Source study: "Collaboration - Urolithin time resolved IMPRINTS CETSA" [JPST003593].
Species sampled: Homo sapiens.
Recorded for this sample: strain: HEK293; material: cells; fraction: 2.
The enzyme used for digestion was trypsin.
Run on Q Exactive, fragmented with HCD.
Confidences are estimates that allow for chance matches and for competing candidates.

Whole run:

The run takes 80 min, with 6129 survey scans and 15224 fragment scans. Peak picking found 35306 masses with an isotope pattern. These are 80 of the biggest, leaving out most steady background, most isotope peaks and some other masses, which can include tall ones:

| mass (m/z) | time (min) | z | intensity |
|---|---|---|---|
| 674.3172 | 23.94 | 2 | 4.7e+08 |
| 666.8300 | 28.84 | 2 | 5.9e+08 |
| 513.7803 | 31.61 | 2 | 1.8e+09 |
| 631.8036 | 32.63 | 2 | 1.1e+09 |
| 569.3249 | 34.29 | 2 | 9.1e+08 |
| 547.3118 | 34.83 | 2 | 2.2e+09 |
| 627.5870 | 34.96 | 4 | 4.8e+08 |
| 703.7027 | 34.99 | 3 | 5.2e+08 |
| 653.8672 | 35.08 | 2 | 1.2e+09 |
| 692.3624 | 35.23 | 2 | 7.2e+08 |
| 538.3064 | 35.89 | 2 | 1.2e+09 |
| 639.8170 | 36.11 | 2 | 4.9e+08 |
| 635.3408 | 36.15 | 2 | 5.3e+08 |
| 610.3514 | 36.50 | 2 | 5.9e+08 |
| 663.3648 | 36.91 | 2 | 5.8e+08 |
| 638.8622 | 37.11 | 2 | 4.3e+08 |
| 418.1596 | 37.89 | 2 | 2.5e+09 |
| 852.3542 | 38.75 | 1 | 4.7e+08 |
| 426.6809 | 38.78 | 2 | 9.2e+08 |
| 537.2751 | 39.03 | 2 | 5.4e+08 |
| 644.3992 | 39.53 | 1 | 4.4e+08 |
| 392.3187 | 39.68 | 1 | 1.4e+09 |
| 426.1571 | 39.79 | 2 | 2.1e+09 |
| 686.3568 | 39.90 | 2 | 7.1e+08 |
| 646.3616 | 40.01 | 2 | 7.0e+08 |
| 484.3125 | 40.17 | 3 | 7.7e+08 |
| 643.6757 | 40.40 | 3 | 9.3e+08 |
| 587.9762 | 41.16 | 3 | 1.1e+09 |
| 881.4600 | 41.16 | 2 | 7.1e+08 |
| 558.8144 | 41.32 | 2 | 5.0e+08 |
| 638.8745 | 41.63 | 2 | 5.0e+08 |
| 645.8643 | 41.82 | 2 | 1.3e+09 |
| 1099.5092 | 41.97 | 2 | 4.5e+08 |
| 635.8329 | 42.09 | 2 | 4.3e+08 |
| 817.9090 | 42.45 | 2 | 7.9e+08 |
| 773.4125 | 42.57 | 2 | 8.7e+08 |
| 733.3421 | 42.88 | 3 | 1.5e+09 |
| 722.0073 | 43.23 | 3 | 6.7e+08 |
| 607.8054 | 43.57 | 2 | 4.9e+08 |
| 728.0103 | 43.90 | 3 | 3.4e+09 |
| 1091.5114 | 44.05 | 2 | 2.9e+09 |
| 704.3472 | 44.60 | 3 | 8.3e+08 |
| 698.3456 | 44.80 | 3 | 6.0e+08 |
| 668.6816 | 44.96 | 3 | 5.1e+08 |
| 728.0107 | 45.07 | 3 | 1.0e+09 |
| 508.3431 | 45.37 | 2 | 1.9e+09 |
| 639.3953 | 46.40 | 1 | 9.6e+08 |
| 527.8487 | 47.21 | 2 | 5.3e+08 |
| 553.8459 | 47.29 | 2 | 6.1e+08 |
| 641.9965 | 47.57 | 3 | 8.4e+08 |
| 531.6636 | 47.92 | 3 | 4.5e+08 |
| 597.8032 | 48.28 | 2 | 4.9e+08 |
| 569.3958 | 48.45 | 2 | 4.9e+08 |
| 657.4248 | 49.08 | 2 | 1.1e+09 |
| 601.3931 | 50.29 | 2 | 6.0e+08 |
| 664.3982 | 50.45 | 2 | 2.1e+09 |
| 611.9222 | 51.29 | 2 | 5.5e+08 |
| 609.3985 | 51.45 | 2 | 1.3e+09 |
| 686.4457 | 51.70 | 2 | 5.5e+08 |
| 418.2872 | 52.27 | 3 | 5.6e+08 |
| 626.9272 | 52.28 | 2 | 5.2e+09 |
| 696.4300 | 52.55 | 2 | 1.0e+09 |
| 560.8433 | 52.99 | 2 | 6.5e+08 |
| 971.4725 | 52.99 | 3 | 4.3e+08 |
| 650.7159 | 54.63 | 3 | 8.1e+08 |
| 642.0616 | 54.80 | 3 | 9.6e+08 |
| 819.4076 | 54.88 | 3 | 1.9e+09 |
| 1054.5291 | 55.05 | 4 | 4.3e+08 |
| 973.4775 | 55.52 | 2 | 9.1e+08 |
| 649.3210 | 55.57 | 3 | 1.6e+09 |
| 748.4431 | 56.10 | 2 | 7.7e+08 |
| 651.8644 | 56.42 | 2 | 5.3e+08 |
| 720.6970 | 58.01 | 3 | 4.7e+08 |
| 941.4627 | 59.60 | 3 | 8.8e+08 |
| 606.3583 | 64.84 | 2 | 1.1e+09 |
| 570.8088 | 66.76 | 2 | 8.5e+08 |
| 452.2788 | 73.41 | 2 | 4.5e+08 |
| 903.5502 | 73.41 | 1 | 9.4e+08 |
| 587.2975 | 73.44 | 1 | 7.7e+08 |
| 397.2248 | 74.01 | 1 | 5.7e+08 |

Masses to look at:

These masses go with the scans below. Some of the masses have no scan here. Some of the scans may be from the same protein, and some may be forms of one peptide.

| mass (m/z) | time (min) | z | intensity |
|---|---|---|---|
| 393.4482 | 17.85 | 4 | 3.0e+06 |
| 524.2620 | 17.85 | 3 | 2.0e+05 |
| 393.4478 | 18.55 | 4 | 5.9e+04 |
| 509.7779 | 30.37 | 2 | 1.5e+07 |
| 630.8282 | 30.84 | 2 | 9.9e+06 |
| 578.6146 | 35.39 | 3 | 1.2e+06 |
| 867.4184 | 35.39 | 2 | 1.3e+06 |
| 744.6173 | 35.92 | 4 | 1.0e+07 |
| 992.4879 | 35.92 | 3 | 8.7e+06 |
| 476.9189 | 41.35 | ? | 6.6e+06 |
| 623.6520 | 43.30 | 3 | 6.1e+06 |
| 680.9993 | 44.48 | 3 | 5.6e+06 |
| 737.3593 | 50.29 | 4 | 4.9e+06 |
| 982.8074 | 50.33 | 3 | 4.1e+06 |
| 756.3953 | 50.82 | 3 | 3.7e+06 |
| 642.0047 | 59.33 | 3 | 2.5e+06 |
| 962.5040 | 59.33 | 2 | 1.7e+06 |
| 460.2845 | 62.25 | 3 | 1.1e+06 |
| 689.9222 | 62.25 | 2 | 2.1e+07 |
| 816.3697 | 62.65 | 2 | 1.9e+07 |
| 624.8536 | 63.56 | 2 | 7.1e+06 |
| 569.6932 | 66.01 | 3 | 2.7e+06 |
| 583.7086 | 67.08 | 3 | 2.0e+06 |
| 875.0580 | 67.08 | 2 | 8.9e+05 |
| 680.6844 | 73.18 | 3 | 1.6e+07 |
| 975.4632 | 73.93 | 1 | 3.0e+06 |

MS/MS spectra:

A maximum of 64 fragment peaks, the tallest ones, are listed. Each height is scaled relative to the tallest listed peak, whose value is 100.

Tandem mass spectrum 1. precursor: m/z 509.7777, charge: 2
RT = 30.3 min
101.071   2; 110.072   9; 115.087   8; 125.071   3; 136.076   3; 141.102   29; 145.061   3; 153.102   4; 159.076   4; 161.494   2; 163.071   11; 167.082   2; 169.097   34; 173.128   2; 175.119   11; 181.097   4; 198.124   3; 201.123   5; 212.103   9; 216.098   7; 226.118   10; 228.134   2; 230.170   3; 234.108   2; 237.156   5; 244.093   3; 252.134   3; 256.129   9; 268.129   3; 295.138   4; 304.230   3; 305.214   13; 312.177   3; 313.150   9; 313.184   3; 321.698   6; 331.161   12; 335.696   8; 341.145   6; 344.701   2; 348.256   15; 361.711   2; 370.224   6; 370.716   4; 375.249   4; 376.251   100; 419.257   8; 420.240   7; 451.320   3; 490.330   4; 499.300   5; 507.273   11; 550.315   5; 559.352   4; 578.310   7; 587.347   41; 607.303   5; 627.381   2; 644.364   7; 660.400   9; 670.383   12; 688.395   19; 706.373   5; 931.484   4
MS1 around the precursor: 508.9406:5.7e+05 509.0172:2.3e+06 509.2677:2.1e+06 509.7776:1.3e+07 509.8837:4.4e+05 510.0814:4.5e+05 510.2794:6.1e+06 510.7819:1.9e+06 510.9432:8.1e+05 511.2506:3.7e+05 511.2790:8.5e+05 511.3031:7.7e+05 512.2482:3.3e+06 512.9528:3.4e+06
Fragment matches: 163.071 (y2 +SG), 234.108 (y3 +A), 331.161 (y4 +P), 376.251 (b1 +(+304.21)-A), 587.347 (b3 +PN), 688.395 (b4 +T), 145.061 (y2-18), 216.098 (y3-18), 313.150 (y4-18), 670.383 (b4-18), 348.256 (a1), 559.352 (a3), 660.400 (a4), 141.102 (PA-28 internal), 159.076 (AS internal), 169.097 (PA internal), 212.103 (PN internal), 256.129 (PAS internal), 305.214 (cleaved tag)
Rank 1: (+304.21)-APNTPASG
Reliability: 98%
Protein: Protease 1 (P15636, Achromobacter lyticus), a common contaminant

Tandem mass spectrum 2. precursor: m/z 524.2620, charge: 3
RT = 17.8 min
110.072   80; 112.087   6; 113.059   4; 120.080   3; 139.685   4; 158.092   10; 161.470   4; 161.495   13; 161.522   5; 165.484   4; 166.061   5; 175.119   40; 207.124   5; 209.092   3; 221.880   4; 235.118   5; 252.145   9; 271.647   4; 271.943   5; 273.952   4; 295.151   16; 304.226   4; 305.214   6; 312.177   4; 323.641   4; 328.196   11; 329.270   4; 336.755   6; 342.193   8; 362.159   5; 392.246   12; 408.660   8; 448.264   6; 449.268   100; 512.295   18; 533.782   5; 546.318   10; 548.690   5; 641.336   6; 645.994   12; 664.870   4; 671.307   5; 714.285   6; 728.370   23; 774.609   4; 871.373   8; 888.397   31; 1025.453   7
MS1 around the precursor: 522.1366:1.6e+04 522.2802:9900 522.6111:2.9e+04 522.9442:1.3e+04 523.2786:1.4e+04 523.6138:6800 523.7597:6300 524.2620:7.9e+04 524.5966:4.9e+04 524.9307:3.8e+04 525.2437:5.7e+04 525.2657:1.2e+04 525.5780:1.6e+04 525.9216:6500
Fragment matches: 175.119 (y1 +R), 312.177 (y2 +H), 512.295 (y4 +SI), 641.336 (y5 +E), 728.370 (y6 +S), 888.397 (y7 +C(+57.02)), 1025.453 (y8 +H), 392.246 (b1 +(+304.21)-S), 449.268 (b2 +G), 546.318 (b3 +P), 342.193 (b4^2 +H), 158.092 (y1-17), 295.151 (y2-17), 871.373 (y7-17), 207.124 (PH-28 internal), 235.118 (PH internal), 110.072 (imm H), 112.087 (imm R-17), 305.214 (cleaved tag)
Rank 1: (+304.21)-SGPHC(+57.02)SESIHR
Reliability: 99%
Protein: Lysosomal Pro-X carboxypeptidase (PRCP, P42785)

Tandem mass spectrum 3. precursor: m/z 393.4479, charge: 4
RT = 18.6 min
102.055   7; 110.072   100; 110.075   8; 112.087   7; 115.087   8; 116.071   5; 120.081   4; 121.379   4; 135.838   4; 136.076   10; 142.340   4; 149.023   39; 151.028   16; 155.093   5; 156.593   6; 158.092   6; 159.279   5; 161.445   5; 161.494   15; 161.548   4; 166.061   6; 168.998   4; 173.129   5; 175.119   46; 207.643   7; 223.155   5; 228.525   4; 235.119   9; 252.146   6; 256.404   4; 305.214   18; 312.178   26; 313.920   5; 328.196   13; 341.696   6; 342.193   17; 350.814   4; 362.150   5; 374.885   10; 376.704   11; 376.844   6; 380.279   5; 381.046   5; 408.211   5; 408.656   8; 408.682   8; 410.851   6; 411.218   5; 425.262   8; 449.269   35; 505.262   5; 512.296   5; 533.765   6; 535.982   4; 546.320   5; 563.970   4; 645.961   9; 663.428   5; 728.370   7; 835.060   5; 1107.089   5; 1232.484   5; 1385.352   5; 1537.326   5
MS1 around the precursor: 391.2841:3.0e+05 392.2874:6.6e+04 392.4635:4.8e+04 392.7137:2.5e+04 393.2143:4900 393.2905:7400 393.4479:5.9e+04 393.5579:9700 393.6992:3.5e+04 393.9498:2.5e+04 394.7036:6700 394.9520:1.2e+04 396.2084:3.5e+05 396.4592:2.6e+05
Same neutral mass as scan 2, at another charge. Recurring here: scan 2's b2, b3, b4^2, y1, y2, y4 and y6.
Fragment matches: 175.119 (y1 +R), 312.178 (y2 +H), 156.593 (y2^2), 425.262 (y3 +I), 512.296 (y4 +S), 728.370 (y6 +SE), 449.269 (b2 +(+304.21)-SG), 546.320 (b3 +P), 342.193 (b4^2 +H), 158.092 (y1-17), 235.119 (PH internal), 102.055 (imm E), 110.072 (imm H), 112.087 (imm R-17), 305.214 (cleaved tag)
Rank 1: (+304.21)-SGPHC(+57.02)SESIHR
Reliability: 99%
Protein: Lysosomal Pro-X carboxypeptidase (PRCP, P42785)

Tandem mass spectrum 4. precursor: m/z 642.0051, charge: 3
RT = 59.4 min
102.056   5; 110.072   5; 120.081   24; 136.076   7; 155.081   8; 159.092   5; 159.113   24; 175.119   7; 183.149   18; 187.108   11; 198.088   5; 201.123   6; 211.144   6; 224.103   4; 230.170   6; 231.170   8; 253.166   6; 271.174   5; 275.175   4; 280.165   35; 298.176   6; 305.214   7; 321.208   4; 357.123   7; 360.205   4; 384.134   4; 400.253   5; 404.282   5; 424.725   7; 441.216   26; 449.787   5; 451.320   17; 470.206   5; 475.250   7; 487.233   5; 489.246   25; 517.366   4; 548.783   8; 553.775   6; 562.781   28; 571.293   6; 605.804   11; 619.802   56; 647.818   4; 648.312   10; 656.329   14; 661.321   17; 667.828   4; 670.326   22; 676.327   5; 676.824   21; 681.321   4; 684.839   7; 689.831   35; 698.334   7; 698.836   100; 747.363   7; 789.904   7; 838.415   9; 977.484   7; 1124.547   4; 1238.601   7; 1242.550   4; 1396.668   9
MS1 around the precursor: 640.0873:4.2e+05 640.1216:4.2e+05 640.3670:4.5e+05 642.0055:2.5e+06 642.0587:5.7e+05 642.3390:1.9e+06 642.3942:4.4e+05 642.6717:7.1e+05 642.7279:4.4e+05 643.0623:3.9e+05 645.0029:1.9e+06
Fragment matches: 231.170 (y2 +VL), 360.205 (b3^2 +(+304.21)-REE), 424.725 (b4^2 +E), 977.484 (b5 +E), 489.246 (b5^2), 1124.547 (b6 +F), 562.781 (b6^2), 1238.601 (b7 +N), 619.802 (b7^2), 670.326 (b8^2 +T), 1396.668 (b9 +G), 698.836 (b9^2), 747.363 (b10^2 +P), 553.775 (b6-18^2), 661.321 (b8-18^2), 689.831 (b9-18^2), 838.415 (b12-18^2), 155.081 (GP internal), 159.113 (SV-28 internal), 183.149 (PL-28 internal), 187.108 (SV internal), 201.123 (LS internal), 211.144 (PL internal), 280.165 (PLS-18 internal), 298.176 (PLS internal), 102.056 (imm E), 120.081 (imm F), 305.214 (cleaved tag)
Rank 1: (+304.21)-REEEEFNTGPLSVL
Reliability: 99%
Protein: Small nuclear ribonucleoprotein Sm D2 (SNRPD2, P62316)

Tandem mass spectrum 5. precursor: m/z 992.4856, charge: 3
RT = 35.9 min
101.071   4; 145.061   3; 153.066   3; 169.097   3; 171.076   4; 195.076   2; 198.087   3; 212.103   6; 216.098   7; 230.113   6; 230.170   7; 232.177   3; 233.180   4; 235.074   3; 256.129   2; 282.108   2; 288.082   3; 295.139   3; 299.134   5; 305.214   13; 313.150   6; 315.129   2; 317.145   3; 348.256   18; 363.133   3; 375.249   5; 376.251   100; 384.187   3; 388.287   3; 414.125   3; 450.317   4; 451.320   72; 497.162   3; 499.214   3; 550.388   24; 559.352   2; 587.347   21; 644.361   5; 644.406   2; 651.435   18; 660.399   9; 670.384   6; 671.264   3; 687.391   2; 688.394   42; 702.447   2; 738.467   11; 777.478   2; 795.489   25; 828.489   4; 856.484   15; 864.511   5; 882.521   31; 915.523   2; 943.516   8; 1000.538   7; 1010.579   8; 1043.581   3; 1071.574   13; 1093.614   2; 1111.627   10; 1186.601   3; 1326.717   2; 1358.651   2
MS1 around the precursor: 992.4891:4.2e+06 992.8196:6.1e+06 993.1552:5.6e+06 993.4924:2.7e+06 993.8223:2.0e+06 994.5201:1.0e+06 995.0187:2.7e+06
Against scan 1, this peptide measures about 1956.89 Da heavier. Shared peaks include that scan's b1, b3 and b4.
Fragment matches: 451.320 (y1 +K(+304.21)), 550.388 (y2 +V), 651.435 (y3 +T), 738.467 (y4 +S), 795.489 (y5 +G), 882.521 (y6 +S), 1010.579 (y7 +Q), 1111.627 (y8 +T), 1326.717 (y10 +SQ), 376.251 (b1 +(+304.21)-A), 587.347 (b3 +PN), 688.394 (b4 +T), 856.484 (b6 +PA), 943.516 (b7 +S), 1000.538 (b8 +G), 1071.574 (b9 +A), 1186.601 (b10 +N(+0.98)), 1358.651 (b12 +GD), 777.478 (y5-18), 864.511 (y6-18), 1093.614 (y8-18), 670.384 (b4-18), 348.256 (a1), 559.352 (a3), 660.399 (a4), 828.489 (a6), 915.523 (a7), 1043.581 (a9), 145.061 (SG internal), 169.097 (PA internal), 198.087 (NT-18 internal), 212.103 (PN internal), 216.098 (NT internal), 230.113 (QT internal), 235.074 (SM(+15.99) internal), 256.129 (PAS internal), 288.082 (N(+0.98)GD internal), 295.139 (PNT-18 internal), 299.134 (SQT-18 internal), 313.150 (PNT internal), 317.145 (SQT internal), 363.133 (M(+15.99)SQ internal), 384.187 (NTPA internal), 499.214 (PASGAN(+0.98) internal), 101.071 (imm Q), 305.214 (cleaved tag)
Rank 1: (+304.21)-APNTPASGAN(+0.98)GDGSM(+15.99)SQTQSGSTVK(+304.21)
Reliability: 98%
Protein: Protease 1 (P15636, Achromobacter lyticus), a common contaminant

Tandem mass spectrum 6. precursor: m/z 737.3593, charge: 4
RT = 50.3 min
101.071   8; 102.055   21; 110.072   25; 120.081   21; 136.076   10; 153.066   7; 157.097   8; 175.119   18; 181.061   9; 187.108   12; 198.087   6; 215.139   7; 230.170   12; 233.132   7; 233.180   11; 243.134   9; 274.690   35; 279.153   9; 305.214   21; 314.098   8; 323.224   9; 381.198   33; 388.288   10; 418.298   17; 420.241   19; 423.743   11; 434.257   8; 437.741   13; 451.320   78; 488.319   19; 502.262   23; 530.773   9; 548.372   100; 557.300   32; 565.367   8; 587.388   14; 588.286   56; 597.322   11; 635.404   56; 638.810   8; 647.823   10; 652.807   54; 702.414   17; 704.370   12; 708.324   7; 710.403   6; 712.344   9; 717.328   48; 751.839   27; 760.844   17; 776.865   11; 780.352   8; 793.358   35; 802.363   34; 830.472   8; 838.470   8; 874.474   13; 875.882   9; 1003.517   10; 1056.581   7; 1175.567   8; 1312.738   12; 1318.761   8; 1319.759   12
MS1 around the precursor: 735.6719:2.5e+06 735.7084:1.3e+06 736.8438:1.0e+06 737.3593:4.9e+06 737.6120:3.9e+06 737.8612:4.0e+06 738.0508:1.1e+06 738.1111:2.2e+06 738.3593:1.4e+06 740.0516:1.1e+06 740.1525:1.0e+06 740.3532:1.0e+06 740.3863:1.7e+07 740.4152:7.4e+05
Fragment matches: 451.320 (y1 +K(+304.21)), 548.372 (y2 +P), 274.690 (y2^2), 635.404 (y3 +S), 420.241 (b1 +(+304.21)-D), 557.300 (b2 +H), 279.153 (b2^2), 704.370 (b3 +F), 381.198 (b4^2 +G), 874.474 (b5 +L), 437.741 (b5^2), 1003.517 (b6 +E), 502.262 (b6^2), 530.773 (b7^2 +G), 1175.567 (b8 +D), 588.286 (b8^2), 652.807 (b9^2 +E), 717.328 (b10^2 +E), 760.844 (b11^2 +S), 708.324 (b10-18^2), 751.839 (b11-18^2), 802.363 (b12-18^2), 875.882 (b13-18^2), 187.108 (SV internal), 215.139 (LE-28 internal), 243.134 (LE internal), 102.055 (imm E), 110.072 (imm H), 120.081 (imm F), 305.214 (cleaved tag)
Rank 1: (+304.21)-DHFGLEGDEESTM(+15.99)LEDSVSPK(+304.21)
Reliability: 99%
Protein: Talin-1 (TLN1, Q9Y490)

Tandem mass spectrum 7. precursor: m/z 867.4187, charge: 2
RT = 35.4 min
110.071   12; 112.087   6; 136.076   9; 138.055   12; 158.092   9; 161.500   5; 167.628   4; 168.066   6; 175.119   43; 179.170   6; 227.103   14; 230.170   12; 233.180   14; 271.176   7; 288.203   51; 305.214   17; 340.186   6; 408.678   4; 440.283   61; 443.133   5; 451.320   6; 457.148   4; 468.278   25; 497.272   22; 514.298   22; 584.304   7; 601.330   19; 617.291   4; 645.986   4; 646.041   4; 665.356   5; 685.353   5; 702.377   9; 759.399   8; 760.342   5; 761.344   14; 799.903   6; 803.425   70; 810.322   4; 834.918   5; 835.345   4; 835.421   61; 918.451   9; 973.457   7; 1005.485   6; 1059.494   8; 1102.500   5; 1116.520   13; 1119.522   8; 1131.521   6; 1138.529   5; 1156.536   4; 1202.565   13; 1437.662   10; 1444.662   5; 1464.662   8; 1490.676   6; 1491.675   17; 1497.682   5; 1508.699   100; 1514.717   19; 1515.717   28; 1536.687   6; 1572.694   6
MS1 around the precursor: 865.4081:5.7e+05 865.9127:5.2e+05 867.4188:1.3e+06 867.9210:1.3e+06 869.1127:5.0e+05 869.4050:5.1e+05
Fragment matches: 175.119 (y1 +R), 288.203 (y2 +L), 514.298 (y4 +PE), 601.330 (y5 +S), 702.377 (y6 +T), 803.425 (y7 +T), 918.451 (y8 +D), 1005.485 (y9 +S), 1119.522 (y10 +N), 468.278 (b1 +(+304.21)-Y), 158.092 (y1-17), 271.176 (y2-17), 497.272 (y4-17), 584.304 (y5-17), 685.353 (y6-17), 1102.500 (y10-17), 1202.565 (y11-64), 665.356 (b3-64), 1156.536 (b8-64), 440.283 (a1), 835.421 (precursor-64^2), 227.103 (PE internal), 340.186 (PEL internal), 112.087 (imm R-17), 136.076 (imm Y), 305.214 (cleaved tag)
Rank 1: (+304.21)-YM(+15.99)NSDTTSPELR
Reliability: 99%
Protein: Paired amphipathic helix protein Sin3a (SIN3A, Q96ST3)

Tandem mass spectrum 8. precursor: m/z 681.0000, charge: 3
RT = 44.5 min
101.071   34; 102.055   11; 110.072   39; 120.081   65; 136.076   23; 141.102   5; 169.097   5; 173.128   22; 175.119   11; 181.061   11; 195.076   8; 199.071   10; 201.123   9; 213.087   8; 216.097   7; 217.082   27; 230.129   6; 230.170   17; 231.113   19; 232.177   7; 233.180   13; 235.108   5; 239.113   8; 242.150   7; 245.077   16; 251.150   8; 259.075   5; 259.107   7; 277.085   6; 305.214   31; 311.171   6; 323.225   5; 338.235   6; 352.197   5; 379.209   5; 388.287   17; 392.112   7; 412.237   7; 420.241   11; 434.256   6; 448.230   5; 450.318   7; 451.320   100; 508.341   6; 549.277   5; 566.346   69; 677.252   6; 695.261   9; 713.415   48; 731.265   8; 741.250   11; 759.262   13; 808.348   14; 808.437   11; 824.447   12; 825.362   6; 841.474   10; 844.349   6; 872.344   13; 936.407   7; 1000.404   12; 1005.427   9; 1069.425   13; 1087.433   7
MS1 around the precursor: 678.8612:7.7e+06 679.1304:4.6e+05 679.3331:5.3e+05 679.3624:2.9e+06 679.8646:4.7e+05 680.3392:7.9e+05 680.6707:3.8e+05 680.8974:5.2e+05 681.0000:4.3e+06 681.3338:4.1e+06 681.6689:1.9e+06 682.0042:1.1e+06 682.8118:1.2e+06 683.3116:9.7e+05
Fragment matches: 451.320 (y1 +K(+304.21)), 566.346 (y2 +D), 713.415 (y3 +F), 841.474 (y4 +Q), 245.077 (b2 +DE), 392.112 (b3 +M(+15.99)), 759.262 (b6 +ETH), 872.344 (b7 +L), 1000.404 (b8 +Q), 1087.433 (b9 +S), 824.447 (y4-17), 412.237 (y4-18^2), 695.261 (b6-64), 741.250 (b6-18), 808.348 (b7-64), 936.407 (b8-64), 1069.425 (b9-18), 217.082 (a2), 731.265 (a6), 844.349 (a7), 173.128 (SL-28 internal), 201.123 (SL internal), 216.097 (QS internal), 239.113 (TH internal), 242.150 (LQ internal), 251.150 (HL internal), 259.075 (EM(+15.99)-18 internal), 277.085 (EM(+15.99) internal), 352.197 (THL internal), 379.209 (HLQ internal), 101.071 (imm Q), 102.055 (imm E), 110.072 (imm H), 120.081 (imm F), 305.214 (cleaved tag)
Rank 1: DEM(+15.99)ETHLQSLQFDK(+304.21)
Reliability: 99%
Protein: Golgin subfamily A member 3 (GOLGA3, Q08378)

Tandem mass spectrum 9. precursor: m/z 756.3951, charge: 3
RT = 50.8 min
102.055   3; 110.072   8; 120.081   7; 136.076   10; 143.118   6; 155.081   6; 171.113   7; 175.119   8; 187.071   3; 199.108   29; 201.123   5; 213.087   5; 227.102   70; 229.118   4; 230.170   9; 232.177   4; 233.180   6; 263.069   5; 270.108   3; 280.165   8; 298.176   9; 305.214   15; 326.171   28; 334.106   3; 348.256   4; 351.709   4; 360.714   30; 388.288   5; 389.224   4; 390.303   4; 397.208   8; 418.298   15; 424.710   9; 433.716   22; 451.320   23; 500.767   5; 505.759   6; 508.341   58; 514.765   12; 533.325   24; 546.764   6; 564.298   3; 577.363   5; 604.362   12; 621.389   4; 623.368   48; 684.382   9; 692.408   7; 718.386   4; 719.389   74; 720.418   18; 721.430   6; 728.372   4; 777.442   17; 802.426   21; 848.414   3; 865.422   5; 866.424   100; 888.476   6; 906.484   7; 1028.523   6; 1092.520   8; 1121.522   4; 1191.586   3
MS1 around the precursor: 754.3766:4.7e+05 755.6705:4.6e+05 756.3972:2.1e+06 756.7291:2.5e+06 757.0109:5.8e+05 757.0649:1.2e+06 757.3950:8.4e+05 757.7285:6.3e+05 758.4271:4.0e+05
Fragment matches: 451.320 (y1 +K(+304.21)), 508.341 (y2 +G), 623.368 (y3 +N(+0.98)), 720.418 (y4 +P), 360.714 (y4^2), 777.442 (y5 +G), 389.224 (y5^2), 906.484 (y6 +E), 418.298 (b1 +(+304.21)-L), 533.325 (b2 +D), 604.362 (b3 +A), 719.389 (b4 +D), 866.424 (b5 +M(+15.99)), 1092.520 (b7 +PE), 1191.586 (b8 +V), 888.476 (y6-18), 802.426 (b5-64), 848.414 (b5-18), 1028.523 (b7-64), 390.303 (a1), 143.118 (VA-28 internal), 155.081 (GP internal), 171.113 (VA internal), 187.071 (DA internal), 199.108 (PE-28 internal), 201.123 (EV-28 internal), 213.087 (PN(+0.98) internal), 227.102 (PE internal), 229.118 (EV internal), 263.069 (DM(+15.99) internal), 270.108 (GPN(+0.98) internal), 326.171 (PEV internal), 334.106 (ADM(+15.99) internal), 397.208 (PEVA internal), 102.055 (imm E), 305.214 (cleaved tag)
Rank 1: (+304.21)-LDADM(+15.99)PEVAVEGPN(+0.98)GK(+304.21)
Reliability: 99%
Protein: Neuroblast differentiation-associated protein AHNAK (AHNAK, Q09666)

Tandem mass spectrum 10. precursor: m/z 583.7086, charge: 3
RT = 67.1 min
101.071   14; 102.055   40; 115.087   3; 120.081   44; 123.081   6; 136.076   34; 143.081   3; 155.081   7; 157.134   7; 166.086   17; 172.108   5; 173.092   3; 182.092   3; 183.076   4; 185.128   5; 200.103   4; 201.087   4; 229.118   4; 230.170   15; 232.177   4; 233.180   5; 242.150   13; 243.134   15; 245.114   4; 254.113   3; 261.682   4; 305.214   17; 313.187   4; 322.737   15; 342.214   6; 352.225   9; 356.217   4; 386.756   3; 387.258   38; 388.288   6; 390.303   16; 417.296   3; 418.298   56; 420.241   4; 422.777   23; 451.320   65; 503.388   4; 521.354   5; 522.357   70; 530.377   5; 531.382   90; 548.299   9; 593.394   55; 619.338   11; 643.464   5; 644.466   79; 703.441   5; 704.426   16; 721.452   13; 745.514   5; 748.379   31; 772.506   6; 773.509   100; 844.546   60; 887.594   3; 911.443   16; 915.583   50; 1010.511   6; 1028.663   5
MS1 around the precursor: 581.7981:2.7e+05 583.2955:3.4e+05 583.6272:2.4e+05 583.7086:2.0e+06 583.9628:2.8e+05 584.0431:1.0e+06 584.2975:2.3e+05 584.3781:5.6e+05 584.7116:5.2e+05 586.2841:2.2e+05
Fragment matches: 451.320 (y1 +K(+304.21)), 522.357 (y2 +A), 261.682 (y2^2), 593.394 (y3 +A), 721.452 (y4 +Q), 418.298 (b1 +(+304.21)-I), 531.382 (b2 +I), 644.466 (b3 +L), 773.509 (b4 +E), 844.546 (b5 +A), 915.583 (b6 +A), 1028.663 (b7 +L), 703.441 (y4-18), 704.426 (y4-17), 390.303 (a1), 503.388 (a2), 745.514 (a4), 887.594 (a6), 115.087 (AA-28 internal), 143.081 (AA internal), 157.134 (AL-28 internal), 172.108 (QA-28 internal), 173.092 (EA-28 internal), 183.076 (EA-18 internal), 185.128 (AL internal), 200.103 (QA internal), 201.087 (EA internal), 242.150 (LQ internal), 243.134 (LE internal), 313.187 (ALQ internal), 356.217 (ILE internal), 101.071 (imm Q), 102.055 (imm E), 305.214 (cleaved tag)
Rank 1: (+304.21)-IILEAALQAAK(+304.21)
Reliability: 99%
Protein: Golgin subfamily A member 3 (GOLGA3, Q08378)

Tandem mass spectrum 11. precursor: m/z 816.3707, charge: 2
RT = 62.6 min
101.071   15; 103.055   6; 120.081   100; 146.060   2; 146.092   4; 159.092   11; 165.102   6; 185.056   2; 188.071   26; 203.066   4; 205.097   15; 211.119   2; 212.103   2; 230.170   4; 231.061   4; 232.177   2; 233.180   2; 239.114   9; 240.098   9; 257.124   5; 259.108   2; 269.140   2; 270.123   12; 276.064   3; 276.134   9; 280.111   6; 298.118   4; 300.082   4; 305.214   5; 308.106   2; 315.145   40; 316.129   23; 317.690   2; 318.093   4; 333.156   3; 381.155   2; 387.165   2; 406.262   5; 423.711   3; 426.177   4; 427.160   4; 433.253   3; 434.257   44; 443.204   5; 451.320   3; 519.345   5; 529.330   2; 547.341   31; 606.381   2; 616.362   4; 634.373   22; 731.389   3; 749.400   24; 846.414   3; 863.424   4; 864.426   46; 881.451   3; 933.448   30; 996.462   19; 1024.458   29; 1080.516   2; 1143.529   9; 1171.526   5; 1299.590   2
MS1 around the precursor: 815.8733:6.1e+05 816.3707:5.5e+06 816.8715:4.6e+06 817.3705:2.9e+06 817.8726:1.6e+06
Fragment matches: 205.097 (y1 +W), 333.156 (y2 +Q), 434.257 (b1 +(+304.21)-E), 547.341 (b2 +L), 634.373 (b3 +S), 749.400 (b4 +D), 864.426 (b5 +D), 1024.458 (b6 +C(+57.02)), 1171.526 (b7 +F), 1299.590 (b8 +Q), 315.145 (y2-18), 316.129 (y2-17), 443.204 (y3-18), 529.330 (b2-18), 616.362 (b3-18), 731.389 (b4-18), 846.414 (b5-18), 406.262 (a1), 519.345 (a2), 606.381 (a3), 996.462 (a6), 1143.529 (a7), 185.056 (SD-18 internal), 203.066 (SD internal), 231.061 (DD internal), 257.124 (QQ internal), 276.064 (DC(+57.02) internal), 276.134 (FQ internal), 280.111 (C(+57.02)F-28 internal), 300.082 (SDD-18 internal), 308.106 (C(+57.02)F internal), 318.093 (SDD internal), 101.071 (imm Q), 120.081 (imm F), 159.092 (imm W), 305.214 (cleaved tag)
Rank 1: (+304.21)-ELSDDC(+57.02)FQQW
Reliability: 99%
Protein: Lysosomal Pro-X carboxypeptidase (PRCP, P42785)

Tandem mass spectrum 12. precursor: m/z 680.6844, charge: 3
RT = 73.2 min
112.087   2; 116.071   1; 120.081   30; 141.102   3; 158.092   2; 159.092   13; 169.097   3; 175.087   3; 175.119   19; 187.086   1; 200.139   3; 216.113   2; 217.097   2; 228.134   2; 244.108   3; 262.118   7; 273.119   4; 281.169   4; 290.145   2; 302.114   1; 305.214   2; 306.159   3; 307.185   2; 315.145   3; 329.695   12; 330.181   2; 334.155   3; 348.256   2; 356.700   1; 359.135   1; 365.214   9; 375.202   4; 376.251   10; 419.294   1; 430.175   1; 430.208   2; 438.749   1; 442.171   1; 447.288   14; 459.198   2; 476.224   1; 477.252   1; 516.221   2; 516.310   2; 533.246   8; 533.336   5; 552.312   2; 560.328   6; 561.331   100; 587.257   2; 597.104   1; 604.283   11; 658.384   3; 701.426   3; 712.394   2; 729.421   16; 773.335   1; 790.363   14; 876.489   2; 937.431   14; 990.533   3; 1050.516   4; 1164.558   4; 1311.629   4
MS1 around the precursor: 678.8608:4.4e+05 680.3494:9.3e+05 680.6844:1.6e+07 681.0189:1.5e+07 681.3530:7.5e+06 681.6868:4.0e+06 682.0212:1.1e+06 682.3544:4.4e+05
Fragment matches: 175.119 (y1 +R), 290.145 (y2 +D), 476.224 (y3 +W), 533.246 (y4 +G), 604.283 (y5 +A), 790.363 (y6 +W), 937.431 (y7 +F), 1050.516 (y8 +L), 1164.558 (y9 +N), 1311.629 (y10 +F), 376.251 (b1 +(+304.21)-A), 447.288 (b2 +A), 561.331 (b3 +N), 658.384 (b4 +P), 729.421 (b5 +A), 876.489 (b6 +F), 990.533 (b7 +N), 158.092 (y1-17), 273.119 (y2-17), 459.198 (y3-17), 516.221 (y4-17), 587.257 (y5-17), 773.335 (y6-17), 712.394 (b5-17), 348.256 (a1), 419.294 (a2), 533.336 (a3), 701.426 (a5), 141.102 (PA-28 internal), 169.097 (PA internal), 200.139 (NL-28 internal), 216.113 (GW-28 internal), 228.134 (NL internal), 244.108 (GW internal), 262.118 (FN internal), 302.114 (WD internal), 306.159 (FW-28 internal), 315.145 (WAG internal), 334.155 (FW internal), 359.135 (GWD internal), 375.202 (FNL internal), 430.208 (NPAF internal), 112.087 (imm R-17), 120.081 (imm F), 159.092 (imm W), 305.214 (cleaved tag)
Rank 1: (+304.21)-AANPAFNLFWAGWDR
Reliability: 99%
Protein: Protease 1 (P15636, Achromobacter lyticus), a common contaminant

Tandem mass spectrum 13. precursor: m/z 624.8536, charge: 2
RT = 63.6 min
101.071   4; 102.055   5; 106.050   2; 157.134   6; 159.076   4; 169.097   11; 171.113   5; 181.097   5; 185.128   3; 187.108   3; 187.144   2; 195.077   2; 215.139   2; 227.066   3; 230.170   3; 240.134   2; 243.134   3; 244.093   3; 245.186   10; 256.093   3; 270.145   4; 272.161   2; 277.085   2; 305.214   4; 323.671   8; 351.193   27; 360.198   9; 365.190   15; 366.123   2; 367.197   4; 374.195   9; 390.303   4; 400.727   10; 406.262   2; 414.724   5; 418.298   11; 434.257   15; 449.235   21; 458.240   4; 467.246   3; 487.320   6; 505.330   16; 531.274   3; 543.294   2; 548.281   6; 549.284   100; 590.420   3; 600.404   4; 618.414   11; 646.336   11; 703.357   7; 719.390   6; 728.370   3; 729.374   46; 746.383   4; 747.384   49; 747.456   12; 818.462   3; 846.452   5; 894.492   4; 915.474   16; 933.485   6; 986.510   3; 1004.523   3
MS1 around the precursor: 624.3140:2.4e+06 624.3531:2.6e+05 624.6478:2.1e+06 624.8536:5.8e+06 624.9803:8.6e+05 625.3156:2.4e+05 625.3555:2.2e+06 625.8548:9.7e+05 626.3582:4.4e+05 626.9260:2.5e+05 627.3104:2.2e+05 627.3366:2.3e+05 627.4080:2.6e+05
Fragment matches: 245.186 (y2 +LL), 434.257 (b1 +(+304.21)-E), 549.284 (b2 +D), 646.336 (b3 +P), 747.384 (b4 +T), 846.452 (b5 +V), 933.485 (b6 +S), 1004.523 (b7 +A), 531.274 (b2-18), 729.374 (b4-18), 915.474 (b6-18), 986.510 (b7-18), 406.262 (a1), 719.390 (a4), 818.462 (a5), 157.134 (AL-28 internal), 159.076 (SA internal), 169.097 (VS-18 internal), 185.128 (AL internal), 187.108 (VS internal), 272.161 (SAL internal), 102.055 (imm E), 305.214 (cleaved tag)
Rank 1: (+304.21)-EDPTVSALL
Reliability: 99%
Protein: Glutathione S-transferase omega-1 (GSTO1, P78417)

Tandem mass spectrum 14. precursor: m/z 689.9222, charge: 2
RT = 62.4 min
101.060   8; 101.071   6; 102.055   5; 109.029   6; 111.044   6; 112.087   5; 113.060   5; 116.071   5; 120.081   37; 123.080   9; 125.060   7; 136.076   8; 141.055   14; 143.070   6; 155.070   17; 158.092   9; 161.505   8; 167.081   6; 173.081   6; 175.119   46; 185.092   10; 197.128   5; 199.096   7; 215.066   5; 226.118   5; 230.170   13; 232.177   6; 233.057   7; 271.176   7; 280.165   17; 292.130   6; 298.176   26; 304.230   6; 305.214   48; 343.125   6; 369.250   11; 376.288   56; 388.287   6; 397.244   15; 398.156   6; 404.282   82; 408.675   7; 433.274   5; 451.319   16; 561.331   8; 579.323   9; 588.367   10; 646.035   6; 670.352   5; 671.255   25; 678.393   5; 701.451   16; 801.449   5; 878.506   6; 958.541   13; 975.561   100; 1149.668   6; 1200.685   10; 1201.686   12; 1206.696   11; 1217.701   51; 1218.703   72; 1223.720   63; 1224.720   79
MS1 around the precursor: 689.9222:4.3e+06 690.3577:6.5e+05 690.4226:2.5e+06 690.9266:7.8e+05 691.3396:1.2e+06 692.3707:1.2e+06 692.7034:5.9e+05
Fragment matches: 175.119 (y1 +R), 579.323 (y5), 678.393 (y6 +V), 878.506 (y8 +SL), 975.561 (y9 +P), 404.282 (b1 +(+304.21)-V), 588.367 (b3 +PS), 701.451 (b4 +L), 158.092 (y1-17), 271.176 (y2-17), 958.541 (y9-17), 376.288 (a1), 280.165 (PSL-18 internal), 292.130 (GSF internal), 298.176 (PSL internal), 397.244 (PSLV internal), 112.087 (imm R-17), 120.081 (imm F), 305.214 (cleaved tag)
Rank 1: (+304.21)-VPSLVGSFIR
Reliability: 99%
Protein: Glutathione S-transferase omega-1 (GSTO1, P78417)

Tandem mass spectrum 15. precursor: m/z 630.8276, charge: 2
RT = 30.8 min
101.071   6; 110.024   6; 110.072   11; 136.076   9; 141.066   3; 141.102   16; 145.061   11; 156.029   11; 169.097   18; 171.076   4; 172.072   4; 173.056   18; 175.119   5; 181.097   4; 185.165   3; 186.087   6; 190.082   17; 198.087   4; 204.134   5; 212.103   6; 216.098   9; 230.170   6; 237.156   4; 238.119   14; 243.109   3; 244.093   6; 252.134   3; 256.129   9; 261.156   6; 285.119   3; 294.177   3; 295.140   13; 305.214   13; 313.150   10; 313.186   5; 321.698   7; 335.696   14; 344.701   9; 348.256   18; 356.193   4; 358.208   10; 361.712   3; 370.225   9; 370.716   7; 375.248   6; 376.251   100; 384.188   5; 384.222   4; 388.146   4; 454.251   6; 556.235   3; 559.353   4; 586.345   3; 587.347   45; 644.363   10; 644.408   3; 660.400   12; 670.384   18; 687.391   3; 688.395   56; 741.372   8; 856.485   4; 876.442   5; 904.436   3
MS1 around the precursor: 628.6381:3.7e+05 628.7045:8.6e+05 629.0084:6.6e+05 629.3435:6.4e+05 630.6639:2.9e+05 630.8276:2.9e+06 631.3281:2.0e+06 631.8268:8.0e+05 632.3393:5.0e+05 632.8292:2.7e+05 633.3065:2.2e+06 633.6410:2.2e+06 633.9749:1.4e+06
Against scan 1, this peptide measures about 242.10 Da heavier. Shared peaks include scan 1's b1, b3 and b4.
Fragment matches: 190.082 (y2 +NG), 376.251 (b1 +(+304.21)-A), 587.347 (b3 +PN), 688.395 (b4 +T), 856.485 (b6 +PA), 172.072 (y2-18), 173.056 (y2-17), 243.109 (y3-18), 244.093 (y3-17), 388.146 (y5-17), 556.235 (y7-17), 670.384 (b4-18), 348.256 (a1), 559.353 (a3), 660.400 (a4), 141.102 (PA-28 internal), 145.061 (SG internal), 169.097 (PA internal), 186.087 (AN internal), 198.087 (NT-18 internal), 212.103 (PN internal), 216.098 (NT internal), 238.119 (PAS-18 internal), 256.129 (PAS internal), 295.140 (PNT-18 internal), 313.150 (PNT internal), 384.188 (NTPA internal), 305.214 (cleaved tag)
Rank 1: (+304.21)-APNTPASGANG
Reliability: 99%
Protein: Protease 1 (P15636, Achromobacter lyticus), a common contaminant

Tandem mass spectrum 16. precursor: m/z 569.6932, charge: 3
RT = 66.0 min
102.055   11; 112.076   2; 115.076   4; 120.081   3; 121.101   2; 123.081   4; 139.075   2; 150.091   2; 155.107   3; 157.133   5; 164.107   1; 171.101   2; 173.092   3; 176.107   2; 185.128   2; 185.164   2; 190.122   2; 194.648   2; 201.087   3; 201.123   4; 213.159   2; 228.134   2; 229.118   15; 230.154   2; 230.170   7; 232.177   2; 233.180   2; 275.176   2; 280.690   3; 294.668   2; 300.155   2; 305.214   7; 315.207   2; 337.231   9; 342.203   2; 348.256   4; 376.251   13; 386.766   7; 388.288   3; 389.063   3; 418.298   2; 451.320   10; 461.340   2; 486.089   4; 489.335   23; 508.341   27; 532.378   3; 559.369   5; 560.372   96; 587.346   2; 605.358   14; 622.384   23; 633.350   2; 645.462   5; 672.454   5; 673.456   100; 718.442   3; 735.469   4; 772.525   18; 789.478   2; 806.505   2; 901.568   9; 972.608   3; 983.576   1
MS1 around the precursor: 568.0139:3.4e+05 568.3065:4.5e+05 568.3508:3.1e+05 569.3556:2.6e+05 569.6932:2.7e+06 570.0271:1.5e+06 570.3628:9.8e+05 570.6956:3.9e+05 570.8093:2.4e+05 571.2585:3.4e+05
Fragment matches: 451.320 (y1 +K(+304.21)), 508.341 (y2 +G), 622.384 (y3 +N), 735.469 (y4 +L), 806.505 (y5 +A), 376.251 (b1 +(+304.21)-A), 489.335 (b2 +L), 560.372 (b3 +A), 673.456 (b4 +I), 772.525 (b5 +V), 901.568 (b6 +E), 972.608 (b7 +A), 605.358 (y3-17), 718.442 (y4-17), 789.478 (y5-17), 348.256 (a1), 461.340 (a2), 532.378 (a3), 645.462 (a4), 157.133 (LA-28 internal), 173.092 (EA-28 internal), 185.128 (LA internal), 185.164 (IV-28 internal), 201.087 (EA internal), 201.123 (VE-28 internal), 213.159 (IV internal), 228.134 (LN internal), 229.118 (VE internal), 300.155 (VEA internal), 342.203 (IVE internal), 102.055 (imm E), 305.214 (cleaved tag)
Rank 1: (+304.21)-ALAIVEALNGK(+304.21)
Reliability: 99%
Protein: Parkinson disease protein 7 (PARK7, Q99497)

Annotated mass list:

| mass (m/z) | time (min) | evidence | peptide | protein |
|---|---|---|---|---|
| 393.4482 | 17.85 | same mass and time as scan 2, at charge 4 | (+304.21)-SGPHC(+57.02)SESIHR | PRCP |
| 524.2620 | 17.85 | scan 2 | (+304.21)-SGPHC(+57.02)SESIHR | PRCP |
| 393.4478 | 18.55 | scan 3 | (+304.21)-SGPHC(+57.02)SESIHR | PRCP |
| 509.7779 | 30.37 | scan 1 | (+304.21)-APNTPASG | Protease 1 (P15636) of Achromobacter lyticus, a contaminant |
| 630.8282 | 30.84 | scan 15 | (+304.21)-APNTPASGANG | Protease 1 (P15636) of Achromobacter lyticus, a contaminant |
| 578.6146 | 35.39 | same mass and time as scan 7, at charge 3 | (+304.21)-YM(+15.99)NSDTTSPELR | SIN3A |
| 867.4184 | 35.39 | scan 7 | (+304.21)-YM(+15.99)NSDTTSPELR | SIN3A |
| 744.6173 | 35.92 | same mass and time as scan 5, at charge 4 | (+304.21)-APNTPASGAN(+0.98)GDGSM(+15.99)SQTQSGSTVK(+304.21) | Protease 1 (P15636) of Achromobacter lyticus, a contaminant |
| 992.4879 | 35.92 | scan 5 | (+304.21)-APNTPASGAN(+0.98)GDGSM(+15.99)SQTQSGSTVK(+304.21) | Protease 1 (P15636) of Achromobacter lyticus, a contaminant |
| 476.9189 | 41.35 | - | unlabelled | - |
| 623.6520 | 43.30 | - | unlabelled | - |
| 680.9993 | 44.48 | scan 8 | DEM(+15.99)ETHLQSLQFDK(+304.21) | GOLGA3 |
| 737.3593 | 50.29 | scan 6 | (+304.21)-DHFGLEGDEESTM(+15.99)LEDSVSPK(+304.21) | TLN1 |
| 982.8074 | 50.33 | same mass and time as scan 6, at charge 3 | (+304.21)-DHFGLEGDEESTM(+15.99)LEDSVSPK(+304.21) | TLN1 |
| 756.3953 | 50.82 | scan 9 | (+304.21)-LDADM(+15.99)PEVAVEGPN(+0.98)GK(+304.21) | AHNAK |
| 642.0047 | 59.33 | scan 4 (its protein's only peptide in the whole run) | (+304.21)-REEEEFNTGPLSVL | SNRPD2 (rests on one peptide) |
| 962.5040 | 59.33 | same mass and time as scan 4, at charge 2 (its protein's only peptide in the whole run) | (+304.21)-REEEEFNTGPLSVL | SNRPD2 (rests on one peptide) |
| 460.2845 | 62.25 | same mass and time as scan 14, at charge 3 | (+304.21)-VPSLVGSFIR | GSTO1 |
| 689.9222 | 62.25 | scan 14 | (+304.21)-VPSLVGSFIR | GSTO1 |
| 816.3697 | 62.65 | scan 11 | (+304.21)-ELSDDC(+57.02)FQQW | PRCP |
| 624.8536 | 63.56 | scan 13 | (+304.21)-EDPTVSALL | GSTO1 |
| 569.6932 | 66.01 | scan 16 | (+304.21)-ALAIVEALNGK(+304.21) | PARK7 |
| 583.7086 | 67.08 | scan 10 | (+304.21)-IILEAALQAAK(+304.21) | GOLGA3 |
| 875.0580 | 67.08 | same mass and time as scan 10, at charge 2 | (+304.21)-IILEAALQAAK(+304.21) | GOLGA3 |
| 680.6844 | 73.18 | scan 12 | (+304.21)-AANPAFNLFWAGWDR | Protease 1 (P15636) of Achromobacter lyticus, a contaminant |
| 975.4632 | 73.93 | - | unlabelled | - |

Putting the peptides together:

- Scans 1, 5, 12 and 15: 4 peptides of Protease 1 (P15636, Achromobacter lyticus), a common contaminant. These scans cover residues 287-311 and 327-341 of its 653 residues.
- Scans 2, 3 and 11: 2 peptides of Lysosomal Pro-X carboxypeptidase (PRCP, P42785). These scans cover residues 229-239 and 389-398 of its 496 residues.
- Scans 8 and 10: 2 peptides of Golgin subfamily A member 3 (GOLGA3, Q08378). These scans cover residues 776-786 and 930-943 of its 1498 residues.
- Scans 13 and 14: 2 peptides of Glutathione S-transferase omega-1 (GSTO1, P78417). These scans cover residues 123-132 and 208-216 of its 241 residues.